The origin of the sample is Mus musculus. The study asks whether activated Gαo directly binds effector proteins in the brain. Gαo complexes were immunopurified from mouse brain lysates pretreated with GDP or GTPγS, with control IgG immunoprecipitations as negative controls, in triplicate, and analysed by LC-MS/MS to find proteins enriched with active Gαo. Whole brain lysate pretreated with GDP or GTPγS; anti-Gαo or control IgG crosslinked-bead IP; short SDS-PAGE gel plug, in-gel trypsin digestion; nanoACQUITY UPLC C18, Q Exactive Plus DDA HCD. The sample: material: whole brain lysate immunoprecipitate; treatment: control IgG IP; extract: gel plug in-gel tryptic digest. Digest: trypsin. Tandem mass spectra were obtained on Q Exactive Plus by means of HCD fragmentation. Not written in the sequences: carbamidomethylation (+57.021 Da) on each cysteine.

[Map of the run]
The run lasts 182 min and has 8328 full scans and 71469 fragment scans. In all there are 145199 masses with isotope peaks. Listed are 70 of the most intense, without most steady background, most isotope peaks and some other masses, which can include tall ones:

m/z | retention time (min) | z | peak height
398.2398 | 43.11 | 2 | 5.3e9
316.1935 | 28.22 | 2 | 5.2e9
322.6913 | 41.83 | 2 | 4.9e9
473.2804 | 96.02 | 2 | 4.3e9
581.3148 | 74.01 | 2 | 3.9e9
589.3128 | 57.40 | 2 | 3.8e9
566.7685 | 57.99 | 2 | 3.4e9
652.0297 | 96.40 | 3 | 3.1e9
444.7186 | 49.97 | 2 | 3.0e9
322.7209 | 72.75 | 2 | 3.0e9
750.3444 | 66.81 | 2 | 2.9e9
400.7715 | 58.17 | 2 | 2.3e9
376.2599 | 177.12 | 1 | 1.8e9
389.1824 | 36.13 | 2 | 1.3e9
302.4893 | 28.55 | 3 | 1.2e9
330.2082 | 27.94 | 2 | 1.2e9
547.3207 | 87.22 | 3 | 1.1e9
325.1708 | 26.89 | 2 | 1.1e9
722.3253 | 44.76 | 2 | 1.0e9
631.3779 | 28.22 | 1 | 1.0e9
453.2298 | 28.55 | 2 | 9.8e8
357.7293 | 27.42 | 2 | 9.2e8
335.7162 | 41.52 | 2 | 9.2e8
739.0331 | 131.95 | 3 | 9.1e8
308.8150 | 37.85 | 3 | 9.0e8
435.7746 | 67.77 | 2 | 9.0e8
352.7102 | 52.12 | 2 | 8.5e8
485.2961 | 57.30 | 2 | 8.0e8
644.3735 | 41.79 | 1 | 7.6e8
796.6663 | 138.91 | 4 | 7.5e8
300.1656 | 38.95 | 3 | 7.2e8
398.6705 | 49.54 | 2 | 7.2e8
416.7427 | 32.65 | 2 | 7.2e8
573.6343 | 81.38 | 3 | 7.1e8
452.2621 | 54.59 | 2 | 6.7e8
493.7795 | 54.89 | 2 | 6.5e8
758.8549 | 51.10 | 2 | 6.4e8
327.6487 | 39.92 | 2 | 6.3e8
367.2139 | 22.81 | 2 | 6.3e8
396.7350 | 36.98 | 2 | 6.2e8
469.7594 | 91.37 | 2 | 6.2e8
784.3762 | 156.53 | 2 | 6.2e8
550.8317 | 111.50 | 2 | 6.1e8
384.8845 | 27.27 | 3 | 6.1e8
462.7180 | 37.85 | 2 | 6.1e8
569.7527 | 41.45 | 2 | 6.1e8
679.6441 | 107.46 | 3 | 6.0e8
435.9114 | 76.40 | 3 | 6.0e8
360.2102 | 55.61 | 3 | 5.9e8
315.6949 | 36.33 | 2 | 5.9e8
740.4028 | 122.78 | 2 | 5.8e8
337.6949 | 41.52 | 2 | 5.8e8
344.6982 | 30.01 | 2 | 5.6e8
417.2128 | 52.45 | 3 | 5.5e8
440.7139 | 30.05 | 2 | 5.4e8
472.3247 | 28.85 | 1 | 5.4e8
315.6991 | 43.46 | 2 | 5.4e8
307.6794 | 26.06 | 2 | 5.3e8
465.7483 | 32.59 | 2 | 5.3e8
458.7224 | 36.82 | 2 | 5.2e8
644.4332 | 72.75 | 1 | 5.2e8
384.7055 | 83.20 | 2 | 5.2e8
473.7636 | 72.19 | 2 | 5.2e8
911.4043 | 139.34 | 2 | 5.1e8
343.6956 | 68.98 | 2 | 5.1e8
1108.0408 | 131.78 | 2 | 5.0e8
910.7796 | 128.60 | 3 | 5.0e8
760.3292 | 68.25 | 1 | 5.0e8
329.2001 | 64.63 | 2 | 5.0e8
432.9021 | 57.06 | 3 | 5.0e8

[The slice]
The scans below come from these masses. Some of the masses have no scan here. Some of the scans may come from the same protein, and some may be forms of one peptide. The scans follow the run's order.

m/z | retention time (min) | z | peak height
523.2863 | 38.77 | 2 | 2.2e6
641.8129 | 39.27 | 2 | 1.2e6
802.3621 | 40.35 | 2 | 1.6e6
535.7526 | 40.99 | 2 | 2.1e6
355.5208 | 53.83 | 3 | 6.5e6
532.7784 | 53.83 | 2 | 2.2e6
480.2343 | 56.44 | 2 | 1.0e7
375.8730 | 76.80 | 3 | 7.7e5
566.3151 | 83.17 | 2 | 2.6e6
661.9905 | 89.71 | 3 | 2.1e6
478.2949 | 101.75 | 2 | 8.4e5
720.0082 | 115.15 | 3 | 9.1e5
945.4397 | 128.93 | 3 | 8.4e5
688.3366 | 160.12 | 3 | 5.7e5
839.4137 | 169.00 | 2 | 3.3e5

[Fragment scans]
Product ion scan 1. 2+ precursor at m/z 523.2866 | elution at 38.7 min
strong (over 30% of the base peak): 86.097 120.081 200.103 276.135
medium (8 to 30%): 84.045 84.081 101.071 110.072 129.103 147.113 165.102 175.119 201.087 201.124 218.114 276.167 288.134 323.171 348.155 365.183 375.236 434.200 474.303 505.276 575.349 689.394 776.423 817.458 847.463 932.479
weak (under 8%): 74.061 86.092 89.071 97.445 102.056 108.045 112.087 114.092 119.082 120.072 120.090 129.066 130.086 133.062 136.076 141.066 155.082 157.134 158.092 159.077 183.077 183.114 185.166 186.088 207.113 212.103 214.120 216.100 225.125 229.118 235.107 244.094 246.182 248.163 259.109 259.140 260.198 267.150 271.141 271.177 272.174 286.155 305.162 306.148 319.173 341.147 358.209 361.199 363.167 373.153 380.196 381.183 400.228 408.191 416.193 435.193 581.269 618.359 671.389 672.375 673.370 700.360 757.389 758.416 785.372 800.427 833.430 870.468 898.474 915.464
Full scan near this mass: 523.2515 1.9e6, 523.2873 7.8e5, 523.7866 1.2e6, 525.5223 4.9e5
Annotation: 175.12: y1, 276.17: y2, 375.24: y3, 474.30: y4, 575.35: y5, 689.39: y6, 817.46: y7, 932.48: y8, 229.12: b2, 158.09: y1-NH3, 259.14: y2-NH3, 358.21: y3-NH3, 671.39: y6-H2O, 800.43: y7-NH3, 400.23: y7-H2O++, 201.12: a2, 74.06: immonium T, 84.05: immonium Q-NH3, 86.10: immonium L/I, 101.07: immonium Q, 112.09: immonium R-NH3
First choice: IDQNTVVTR
Confidence: very high, 99%
Runners-up: none
From: Microtubule-associated tumor suppressor candidate 2 homolog (Mtus2, Q3UHD3)

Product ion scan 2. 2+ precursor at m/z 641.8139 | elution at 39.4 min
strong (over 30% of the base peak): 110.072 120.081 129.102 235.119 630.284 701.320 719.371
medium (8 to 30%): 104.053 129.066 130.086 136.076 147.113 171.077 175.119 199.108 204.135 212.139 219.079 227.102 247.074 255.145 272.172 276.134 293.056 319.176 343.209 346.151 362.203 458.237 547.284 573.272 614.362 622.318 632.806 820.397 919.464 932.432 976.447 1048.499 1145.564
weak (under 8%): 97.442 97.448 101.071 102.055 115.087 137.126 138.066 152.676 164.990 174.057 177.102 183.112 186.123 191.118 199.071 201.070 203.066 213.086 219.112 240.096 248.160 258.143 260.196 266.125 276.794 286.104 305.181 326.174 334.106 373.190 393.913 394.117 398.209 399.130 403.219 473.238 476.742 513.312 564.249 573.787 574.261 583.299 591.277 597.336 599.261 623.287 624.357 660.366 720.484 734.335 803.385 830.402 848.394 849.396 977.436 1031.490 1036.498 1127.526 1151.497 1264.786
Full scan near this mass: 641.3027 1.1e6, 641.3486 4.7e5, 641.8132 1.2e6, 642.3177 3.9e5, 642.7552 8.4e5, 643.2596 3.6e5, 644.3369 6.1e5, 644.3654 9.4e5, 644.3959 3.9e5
Annotation: 147.11: y1, 204.14: y2, 305.18: y3, 362.20: y4, 547.28: y6, 660.37: y7, 820.40: y8, 919.46: y9, 1145.56: y11, 235.12: b2, 129.10: y1-H2O, 130.09: y1-NH3, 186.12: y2-H2O, 473.24: y5-NH3, 1031.49: y10-NH3, 346.15: b3-H2O, 632.81: precursor-H2O++, 326.17: internal-PEV, 373.19: internal-VCL, 101.07: immonium Q, 102.06: immonium E, 110.07: immonium H
First choice: HPEVCLGQGTGK
Confidence: very high, 99%
Runners-up: none
From: Microtubule-associated tumor suppressor candidate 2 homolog (Mtus2, Q3UHD3)

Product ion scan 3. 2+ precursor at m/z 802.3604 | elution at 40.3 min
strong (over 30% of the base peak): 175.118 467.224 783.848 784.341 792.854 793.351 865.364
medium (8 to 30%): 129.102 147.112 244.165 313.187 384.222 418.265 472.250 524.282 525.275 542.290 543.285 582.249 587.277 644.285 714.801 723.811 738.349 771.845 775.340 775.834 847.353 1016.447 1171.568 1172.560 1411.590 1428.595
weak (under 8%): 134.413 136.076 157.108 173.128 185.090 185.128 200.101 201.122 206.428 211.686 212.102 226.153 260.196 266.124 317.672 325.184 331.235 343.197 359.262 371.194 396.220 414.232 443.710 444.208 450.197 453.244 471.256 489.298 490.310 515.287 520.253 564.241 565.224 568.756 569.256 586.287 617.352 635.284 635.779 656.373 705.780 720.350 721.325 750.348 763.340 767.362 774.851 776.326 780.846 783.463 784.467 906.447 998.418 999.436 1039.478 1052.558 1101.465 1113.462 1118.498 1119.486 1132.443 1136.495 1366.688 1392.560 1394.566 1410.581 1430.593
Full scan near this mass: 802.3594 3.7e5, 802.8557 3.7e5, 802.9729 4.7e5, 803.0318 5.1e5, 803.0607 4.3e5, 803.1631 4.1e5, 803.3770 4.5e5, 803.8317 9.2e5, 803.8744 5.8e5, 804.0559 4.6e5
Annotation: 175.12: y1, 467.22: y3, 582.25: y4, 738.35: y5, 1016.45: y7, 644.29: y9++, 201.12: b2, 472.25: b4, 587.28: b5, 750.35: b6, 865.36: b7, 1136.50: b9, 568.76: b9++, 1428.60: b11, 714.80: b11++, 157.11: y1-H2O, 450.20: y3-NH3, 564.24: y4-H2O, 565.22: y4-NH3, 721.33: y5-NH3, 998.42: y7-H2O, 1113.46: y8-H2O, 635.28: y9-H2O++, 635.78: y9-NH3++, 847.35: b7-H2O, 1410.58: b11-H2O, 173.13: a2, 792.85: precursor-H2O++, 793.35: precursor-NH3++, 136.08: immonium Y, 569.26: b9++ isotope, 1411.59: b11-H2O isotope
First choice: SIDRDYDRDYER at M+1
Confidence: very high, 99%
Runners-up: none
From: Tight junction protein 2 (Tjp2, Q9Z0U1)

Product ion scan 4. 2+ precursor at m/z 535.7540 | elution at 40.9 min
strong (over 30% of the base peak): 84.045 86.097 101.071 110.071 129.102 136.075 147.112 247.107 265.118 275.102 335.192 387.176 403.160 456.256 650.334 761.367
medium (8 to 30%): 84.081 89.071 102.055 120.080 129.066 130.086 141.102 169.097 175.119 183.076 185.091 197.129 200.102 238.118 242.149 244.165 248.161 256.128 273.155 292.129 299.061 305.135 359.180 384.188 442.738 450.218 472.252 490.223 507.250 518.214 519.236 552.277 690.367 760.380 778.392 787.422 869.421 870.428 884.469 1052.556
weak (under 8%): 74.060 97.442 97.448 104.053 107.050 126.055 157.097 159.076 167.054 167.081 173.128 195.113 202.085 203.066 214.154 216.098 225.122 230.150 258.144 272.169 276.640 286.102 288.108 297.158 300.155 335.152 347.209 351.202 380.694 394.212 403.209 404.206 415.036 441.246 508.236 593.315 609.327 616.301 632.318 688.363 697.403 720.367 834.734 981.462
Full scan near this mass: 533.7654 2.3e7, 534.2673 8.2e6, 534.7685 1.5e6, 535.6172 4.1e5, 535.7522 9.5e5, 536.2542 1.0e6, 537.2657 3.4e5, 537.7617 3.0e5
Annotation: 147.11: y1, 248.16: y2, 335.19: y3, 450.22: y4, 650.33: y6, 778.39: y7, 129.10: y1-H2O, 130.09: y1-NH3, 230.15: y2-H2O, 519.24: y5-H2O, 632.32: y6-H2O, 760.38: y7-H2O, 761.37: y7-NH3, 380.69: y7-H2O++, 275.10: b2-H2O, 403.16: b3-H2O, 102.06: a1, 265.12: a2, 74.06: immonium T, 84.05: immonium E-H2O, 84.08: immonium K-NH3, 86.10: immonium L/I, 101.07: immonium Q, 136.08: immonium Y
First choice: EYQLSDSTK
Confidence: very high, 99%
Runners-up: none
From: Guanine nucleotide-binding protein G(q) subunit alpha (Gnaq, P21279)

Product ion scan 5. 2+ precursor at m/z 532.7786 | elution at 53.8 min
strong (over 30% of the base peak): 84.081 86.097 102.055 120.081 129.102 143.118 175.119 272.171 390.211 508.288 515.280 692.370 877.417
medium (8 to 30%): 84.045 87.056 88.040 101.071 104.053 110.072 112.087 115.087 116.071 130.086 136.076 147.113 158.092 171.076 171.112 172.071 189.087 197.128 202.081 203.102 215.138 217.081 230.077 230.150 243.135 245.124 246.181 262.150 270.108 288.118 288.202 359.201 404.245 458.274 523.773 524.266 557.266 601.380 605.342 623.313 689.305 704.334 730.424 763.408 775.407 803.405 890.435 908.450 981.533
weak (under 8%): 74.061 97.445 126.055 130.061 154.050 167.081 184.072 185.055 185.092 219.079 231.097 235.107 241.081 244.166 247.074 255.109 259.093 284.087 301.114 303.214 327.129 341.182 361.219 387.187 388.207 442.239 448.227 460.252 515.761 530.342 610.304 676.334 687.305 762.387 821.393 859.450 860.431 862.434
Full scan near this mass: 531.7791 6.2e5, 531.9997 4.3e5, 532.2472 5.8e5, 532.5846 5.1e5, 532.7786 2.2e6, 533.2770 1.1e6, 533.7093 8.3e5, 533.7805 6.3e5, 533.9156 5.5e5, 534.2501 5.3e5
Annotation: 175.12: y1, 262.15: y2, 361.22: y3, 508.29: y4, 623.31: y5, 390.21: y6++, 171.11: b2, 442.24: b4, 557.27: b5, 704.33: b6, 803.41: b7, 890.44: b8, 158.09: y1-NH3, 245.12: y2-NH3, 762.39: y6-NH3, 877.42: y7-NH3, 687.31: b6-NH3, 143.12: a2, 775.41: a7, 523.77: precursor-H2O++, 524.27: precursor-NH3++, 86.10: immonium L/I, 88.04: immonium D, 112.09: immonium R-NH3, 120.08: immonium F
First choice: GLDRDFVSR
Confidence: very high, 99%
Runners-up: none
From: Tight junction protein 2 (Tjp2, Q9Z0U1)

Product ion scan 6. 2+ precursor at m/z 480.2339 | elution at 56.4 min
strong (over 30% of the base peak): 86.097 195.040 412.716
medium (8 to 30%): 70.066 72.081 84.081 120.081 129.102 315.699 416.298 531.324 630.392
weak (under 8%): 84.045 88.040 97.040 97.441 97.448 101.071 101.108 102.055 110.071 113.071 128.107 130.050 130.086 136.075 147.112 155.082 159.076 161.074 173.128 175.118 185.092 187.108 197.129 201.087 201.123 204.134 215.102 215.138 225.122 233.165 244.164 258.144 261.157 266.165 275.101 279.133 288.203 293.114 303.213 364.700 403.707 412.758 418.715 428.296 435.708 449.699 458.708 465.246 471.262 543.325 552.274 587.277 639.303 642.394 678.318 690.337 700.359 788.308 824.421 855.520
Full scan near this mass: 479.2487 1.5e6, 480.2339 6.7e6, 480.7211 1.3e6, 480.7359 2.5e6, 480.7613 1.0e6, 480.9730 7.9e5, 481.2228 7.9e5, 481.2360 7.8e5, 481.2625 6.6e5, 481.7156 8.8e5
Annotation: -
First choice: not identified

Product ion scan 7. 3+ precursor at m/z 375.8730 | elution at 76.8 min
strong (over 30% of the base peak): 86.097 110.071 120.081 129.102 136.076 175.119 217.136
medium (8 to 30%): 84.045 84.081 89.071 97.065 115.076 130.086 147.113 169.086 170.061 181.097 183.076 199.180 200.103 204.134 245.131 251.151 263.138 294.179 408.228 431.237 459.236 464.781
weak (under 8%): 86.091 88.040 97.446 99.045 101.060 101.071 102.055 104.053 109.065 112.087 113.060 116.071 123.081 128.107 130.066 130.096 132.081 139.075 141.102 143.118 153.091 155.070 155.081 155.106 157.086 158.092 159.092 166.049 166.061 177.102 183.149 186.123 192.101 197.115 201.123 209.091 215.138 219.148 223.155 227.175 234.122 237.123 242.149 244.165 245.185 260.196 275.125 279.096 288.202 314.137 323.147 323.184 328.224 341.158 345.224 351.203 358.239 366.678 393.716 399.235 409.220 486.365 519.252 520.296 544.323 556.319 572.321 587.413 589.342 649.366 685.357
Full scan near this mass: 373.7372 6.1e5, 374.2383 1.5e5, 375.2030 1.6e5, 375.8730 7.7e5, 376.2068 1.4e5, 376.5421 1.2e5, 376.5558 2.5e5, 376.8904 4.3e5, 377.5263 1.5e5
Annotation: 147.11: y1, 204.13: y2, 351.20: y3, 408.23: y4, 649.37: y6, 393.72: y7++, 129.10: y1-H2O, 130.09: y1-NH3, 186.12: y2-H2O, 519.25: y5-NH3, 209.09: b2-H2O, 459.24: b4-H2O, 572.32: b5-H2O, 102.06: a1, 589.34: internal-PLHLQ, 84.05: immonium E-H2O, 84.08: immonium K-NH3, 86.10: immonium L/I, 101.07: immonium Q, 110.07: immonium H, 120.08: immonium F
First choice: EPLHLQGFGK
Confidence: very high, 99%
Runners-up: none
From: Microtubule-associated tumor suppressor candidate 2 homolog (Mtus2, Q3UHD3)

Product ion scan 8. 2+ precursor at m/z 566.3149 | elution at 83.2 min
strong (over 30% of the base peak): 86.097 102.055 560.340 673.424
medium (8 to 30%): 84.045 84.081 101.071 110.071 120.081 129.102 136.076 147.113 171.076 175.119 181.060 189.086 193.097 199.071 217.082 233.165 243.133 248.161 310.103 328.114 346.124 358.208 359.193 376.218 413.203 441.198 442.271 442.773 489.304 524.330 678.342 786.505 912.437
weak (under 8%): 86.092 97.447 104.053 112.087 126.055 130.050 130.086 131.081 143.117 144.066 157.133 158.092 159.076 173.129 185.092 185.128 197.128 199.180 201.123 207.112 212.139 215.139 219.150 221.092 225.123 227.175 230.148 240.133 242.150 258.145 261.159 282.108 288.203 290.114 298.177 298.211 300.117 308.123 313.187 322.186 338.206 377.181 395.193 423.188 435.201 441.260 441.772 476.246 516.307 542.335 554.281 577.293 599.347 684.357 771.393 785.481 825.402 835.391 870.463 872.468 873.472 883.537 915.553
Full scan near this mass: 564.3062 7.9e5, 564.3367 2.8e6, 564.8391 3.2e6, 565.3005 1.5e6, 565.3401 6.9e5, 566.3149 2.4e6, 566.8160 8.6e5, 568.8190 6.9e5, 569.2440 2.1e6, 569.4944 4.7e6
Annotation: 147.11: y1, 248.16: y2, 376.22: y3, 489.30: y4, 560.34: y5, 673.42: y6, 786.51: y7, 915.55: y8, 217.08: b2, 346.12: b3, 129.10: y1-H2O, 130.09: y1-NH3, 230.15: y2-H2O, 358.21: y3-H2O, 359.19: y3-NH3, 542.34: y5-H2O, 199.07: b2-H2O, 328.11: b3-H2O, 441.20: b4-H2O, 554.28: b5-H2O, 102.06: a1, 189.09: a2, 157.13: internal-LA-CO, 185.13: internal-LA, 199.18: internal-LL-CO, 215.14: internal-EL-CO, 225.12: internal-EL-H2O, 227.18: internal-LL, 242.15: internal-LQ, 243.13: internal-EL, 298.21: internal-LLA, 313.19: internal-ALQ, 84.05: immonium E-H2O, 84.08: immonium K-NH3, 86.10: immonium L/I, 101.07: immonium Q
First choice: ESELLALQTK
Confidence: high, 90%
Runners-up: DTELLALQTK (very low, 10%)
From: ERC protein 2 (Erc2, Q6PH08)

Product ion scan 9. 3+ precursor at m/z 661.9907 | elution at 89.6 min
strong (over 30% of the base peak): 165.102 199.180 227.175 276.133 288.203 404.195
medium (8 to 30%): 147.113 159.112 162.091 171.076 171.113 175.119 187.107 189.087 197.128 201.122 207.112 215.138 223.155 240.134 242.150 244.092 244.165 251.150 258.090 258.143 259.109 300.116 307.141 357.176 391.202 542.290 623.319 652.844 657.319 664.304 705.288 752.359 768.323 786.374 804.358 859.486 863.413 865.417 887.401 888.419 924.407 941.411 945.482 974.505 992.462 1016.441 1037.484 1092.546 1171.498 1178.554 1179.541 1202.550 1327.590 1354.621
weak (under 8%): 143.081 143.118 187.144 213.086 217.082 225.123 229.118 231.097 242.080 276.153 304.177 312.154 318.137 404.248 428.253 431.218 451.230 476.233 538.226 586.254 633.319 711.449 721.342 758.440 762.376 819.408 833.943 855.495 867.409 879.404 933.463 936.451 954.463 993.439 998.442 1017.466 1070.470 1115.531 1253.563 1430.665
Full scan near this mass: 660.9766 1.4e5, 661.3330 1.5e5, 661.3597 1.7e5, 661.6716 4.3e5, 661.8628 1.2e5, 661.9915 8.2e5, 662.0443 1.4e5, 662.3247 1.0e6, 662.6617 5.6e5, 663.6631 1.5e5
Annotation: 147.11: y1, 307.14: y2, 404.20: y3, 705.29: y6, 804.36: y7, 941.41: y8, 1171.50: y10, 586.25: y10++, 1327.59: y12, 664.30: y12++, 879.40: y16++, 227.18: b2, 199.18: a2, 240.13: internal-GVT-H2O, 258.14: internal-GVT
First choice: LLTSELGVTEHVEGDPCK
Confidence: high, 90%
Runners-up: none
From: Kalirin (Kalrn, A2CG49)

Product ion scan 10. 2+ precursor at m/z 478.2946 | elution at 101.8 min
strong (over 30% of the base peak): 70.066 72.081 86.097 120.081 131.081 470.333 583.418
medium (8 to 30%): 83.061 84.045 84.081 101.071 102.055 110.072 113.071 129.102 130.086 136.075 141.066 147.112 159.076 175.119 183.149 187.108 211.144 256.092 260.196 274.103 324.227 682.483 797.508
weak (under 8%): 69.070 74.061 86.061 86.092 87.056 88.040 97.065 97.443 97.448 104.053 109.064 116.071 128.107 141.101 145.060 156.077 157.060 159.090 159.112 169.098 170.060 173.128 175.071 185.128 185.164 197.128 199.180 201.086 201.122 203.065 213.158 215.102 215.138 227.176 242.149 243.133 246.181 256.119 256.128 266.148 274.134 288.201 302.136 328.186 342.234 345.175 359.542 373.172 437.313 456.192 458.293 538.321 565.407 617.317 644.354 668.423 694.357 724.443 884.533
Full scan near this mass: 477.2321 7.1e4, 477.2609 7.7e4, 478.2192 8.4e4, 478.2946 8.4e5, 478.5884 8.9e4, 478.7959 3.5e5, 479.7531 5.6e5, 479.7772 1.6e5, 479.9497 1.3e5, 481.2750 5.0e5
Annotation: 147.11: y1, 260.20: y2, 470.33: y4, 583.42: y5, 682.48: y6, 797.51: y7, 159.08: b2, 274.10: b3, 373.17: b4, 129.10: y1-H2O, 130.09: y1-NH3, 141.07: b2-H2O, 256.09: b3-H2O, 131.08: a2, 345.18: a4, 175.07: internal-SD-CO, 183.15: internal-LP-CO, 185.16: internal-VL-CO, 187.11: internal-DV-CO, 199.18: internal-IL-CO, 203.07: internal-SD, 211.14: internal-LP, 213.16: internal-VL, 215.10: internal-DV, 227.18: internal-IL, 302.14: internal-SDV, 324.23: internal-LPI, 328.19: internal-DVL, 437.31: internal-LPIL, 70.07: immonium P, 72.08: immonium V, 84.08: immonium K-NH3, 86.10: immonium L/I, 88.04: immonium D
First choice: ASDVLPILK
Confidence: very high, 99%
Runners-up: none
From: Kalirin (Kalrn, A2CG49)

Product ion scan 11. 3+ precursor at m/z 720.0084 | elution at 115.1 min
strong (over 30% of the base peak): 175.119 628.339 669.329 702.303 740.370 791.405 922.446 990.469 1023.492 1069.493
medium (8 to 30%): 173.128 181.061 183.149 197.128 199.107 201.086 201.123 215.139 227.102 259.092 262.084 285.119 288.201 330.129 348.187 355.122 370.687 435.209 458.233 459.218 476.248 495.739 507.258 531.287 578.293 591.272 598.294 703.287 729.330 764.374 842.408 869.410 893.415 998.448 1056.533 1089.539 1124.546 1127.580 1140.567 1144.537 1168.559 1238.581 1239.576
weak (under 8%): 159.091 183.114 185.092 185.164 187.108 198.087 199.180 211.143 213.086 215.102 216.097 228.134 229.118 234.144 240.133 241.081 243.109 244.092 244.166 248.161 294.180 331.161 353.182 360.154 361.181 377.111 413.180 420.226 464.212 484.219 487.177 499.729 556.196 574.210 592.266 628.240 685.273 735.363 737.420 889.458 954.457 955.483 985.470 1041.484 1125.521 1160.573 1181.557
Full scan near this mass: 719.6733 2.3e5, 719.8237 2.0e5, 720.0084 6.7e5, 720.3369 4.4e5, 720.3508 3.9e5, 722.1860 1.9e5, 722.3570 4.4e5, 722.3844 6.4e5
Annotation: 420.23: y3, 507.26: y4, 578.29: y5, 764.37: y6, 893.42: y7, 990.47: y8, 495.74: y8++, 1089.54: y9, 1160.57: y10, 598.29: b6, 669.33: b7, 740.37: b8, 370.69: b8++, 869.41: b9, 435.21: b9++, 998.45: b10, 499.73: b10++, 1069.49: b11, 1168.56: b12, 413.18: b4-NH3, 1140.57: a12, 240.13: internal-PAA, 330.13: internal-AEE, 484.22: internal-PEWA, 159.09: immonium W
First choice: DRASPAAAEEAVPEWASCLK
Confidence: high, 90%
Runners-up: none
From: Synaptopodin (Synpo, Q8CC35)

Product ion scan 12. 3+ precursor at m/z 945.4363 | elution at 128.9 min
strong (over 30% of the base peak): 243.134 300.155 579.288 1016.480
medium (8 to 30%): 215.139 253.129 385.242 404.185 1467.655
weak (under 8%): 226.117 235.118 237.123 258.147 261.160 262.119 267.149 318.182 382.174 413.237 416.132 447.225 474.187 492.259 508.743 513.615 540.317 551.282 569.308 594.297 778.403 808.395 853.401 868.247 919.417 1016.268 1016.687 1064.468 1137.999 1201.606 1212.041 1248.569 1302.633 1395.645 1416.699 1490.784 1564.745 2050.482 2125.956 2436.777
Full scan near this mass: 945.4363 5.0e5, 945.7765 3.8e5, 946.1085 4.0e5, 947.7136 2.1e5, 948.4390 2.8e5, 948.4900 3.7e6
Annotation: 492.26: y4, 579.29: y5, 919.42: y8, 1016.48: y9, 508.74: y9++, 1201.61: y11, 1302.63: y12, 1416.70: y13, 1064.47: y19++, 1138.00: y20++, 243.13: b2, 300.16: b3, 413.24: b4, 1212.04: b22-NH3++, 215.14: a2, 385.24: a4, 226.12: internal-PQ, 261.16: internal-IF, 262.12: internal-FN, 318.18: internal-GIF, 382.17: internal-FFS, 447.23: internal-EGIF
First choice: LEGIFFSCSTEFNTGKPPQDSPYGR
Confidence: high, 90%
Runners-up: none
From: Phytanoyl-CoA hydroxylase-interacting protein-like (Phyhipl, Q8BGT8)

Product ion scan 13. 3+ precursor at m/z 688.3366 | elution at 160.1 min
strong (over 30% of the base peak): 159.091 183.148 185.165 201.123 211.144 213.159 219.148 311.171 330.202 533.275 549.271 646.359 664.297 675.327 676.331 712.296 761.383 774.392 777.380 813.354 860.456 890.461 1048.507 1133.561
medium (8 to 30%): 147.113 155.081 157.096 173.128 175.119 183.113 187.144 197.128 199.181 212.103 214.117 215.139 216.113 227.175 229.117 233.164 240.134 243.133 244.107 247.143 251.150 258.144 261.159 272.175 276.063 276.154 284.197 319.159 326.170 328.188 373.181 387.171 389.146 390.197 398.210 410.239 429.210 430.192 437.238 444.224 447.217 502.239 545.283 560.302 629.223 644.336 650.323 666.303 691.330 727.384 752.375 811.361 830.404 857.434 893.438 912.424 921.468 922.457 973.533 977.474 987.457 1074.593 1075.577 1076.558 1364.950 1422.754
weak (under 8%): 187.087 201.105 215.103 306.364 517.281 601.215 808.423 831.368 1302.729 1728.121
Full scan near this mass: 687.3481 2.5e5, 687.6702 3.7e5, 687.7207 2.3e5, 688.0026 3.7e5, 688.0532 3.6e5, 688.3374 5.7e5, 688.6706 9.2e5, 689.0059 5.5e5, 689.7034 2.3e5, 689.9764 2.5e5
Annotation: 147.11: y1, 276.15: y2, 549.27: y4, 664.30: y5, 777.38: y6, 890.46: y7, 1076.56: y8, 1133.56: y9, 213.16: b2, 284.20: b3, 444.22: b4, 831.37: b9, 987.46: b11, 258.14: y2-H2O, 712.30: b8-H2O, 813.35: b9-H2O, 912.42: b10-H2O, 185.17: a2, 389.15: internal-LDC, 159.09: immonium W
First choice: VLACGGDGTVGWILDCIEK
Confidence: very high, 99%
Runners-up: none
From: Diacylglycerol kinase beta (Dgkb, Q6NS52)

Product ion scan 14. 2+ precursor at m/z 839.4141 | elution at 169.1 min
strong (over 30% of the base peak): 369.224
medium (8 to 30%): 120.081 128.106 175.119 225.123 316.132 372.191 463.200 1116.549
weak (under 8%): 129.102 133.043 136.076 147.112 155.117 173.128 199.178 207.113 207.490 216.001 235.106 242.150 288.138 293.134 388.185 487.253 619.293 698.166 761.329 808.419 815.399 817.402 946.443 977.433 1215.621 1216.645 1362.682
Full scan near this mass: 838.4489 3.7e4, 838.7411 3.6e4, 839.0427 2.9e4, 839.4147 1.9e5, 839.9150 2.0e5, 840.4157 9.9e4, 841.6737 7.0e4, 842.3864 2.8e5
Annotation: 175.12: y1, 369.22: y3, 815.40: y7, 946.44: y8, 1116.55: y10, 1215.62: y11, 1362.68: y12, 316.13: b2, 463.20: b3, 619.29: b5, 128.11: a1, 288.14: a2, 120.08: immonium F, 133.04: immonium C(cam)
First choice: [Acetyl]-LCFVGLMSMIDPPR
Confidence: high, 90%
Runners-up: none
From: Sodium/potassium-transporting ATPase subunit alpha-3 (Atp1a3, Q6PIC6) (or a close relative)

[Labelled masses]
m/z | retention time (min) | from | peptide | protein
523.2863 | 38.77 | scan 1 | IDQNTVVTR | Mtus2
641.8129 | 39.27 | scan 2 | HPEVCLGQGTGK | Mtus2
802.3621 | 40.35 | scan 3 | SIDRDYDRDYER at M+1 | Tjp2
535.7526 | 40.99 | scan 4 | EYQLSDSTK | Gnaq
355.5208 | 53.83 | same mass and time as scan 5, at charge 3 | GLDRDFVSR | Tjp2
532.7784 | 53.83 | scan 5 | GLDRDFVSR | Tjp2
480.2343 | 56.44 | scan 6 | unknown | -
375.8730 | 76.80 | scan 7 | EPLHLQGFGK | Mtus2
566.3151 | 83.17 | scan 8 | ESELLALQTK | Erc2
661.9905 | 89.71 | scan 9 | LLTSELGVTEHVEGDPCK | Kalrn
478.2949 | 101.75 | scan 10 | ASDVLPILK | Kalrn
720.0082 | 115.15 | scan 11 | DRASPAAAEEAVPEWASCLK | Synpo
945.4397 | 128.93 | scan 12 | LEGIFFSCSTEFNTGKPPQDSPYGR | Phyhipl
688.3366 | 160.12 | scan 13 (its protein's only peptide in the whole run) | VLACGGDGTVGWILDCIEK | Dgkb (rests on one peptide)
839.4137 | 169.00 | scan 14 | [Acetyl]-LCFVGLMSMIDPPR | Atp1a3 (or a close relative)

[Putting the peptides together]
- Scans 1, 2 and 7: 3 peptides of Microtubule-associated tumor suppressor candidate 2 homolog (Mtus2, Q3UHD3). These scans cover residues 77-86, 288-299 and 1275-1283 of its 1353 residues.
- Scans 3 and 5: 2 peptides of Tight junction protein 2 (Tjp2, Q9Z0U1). These scans cover residues 198-206 and 213-224 of its 1167 residues.
- Scans 9 and 10: 2 peptides of Kalirin (Kalrn, A2CG49). These scans cover residues 14-22 and 1499-1516 of its 2964 residues.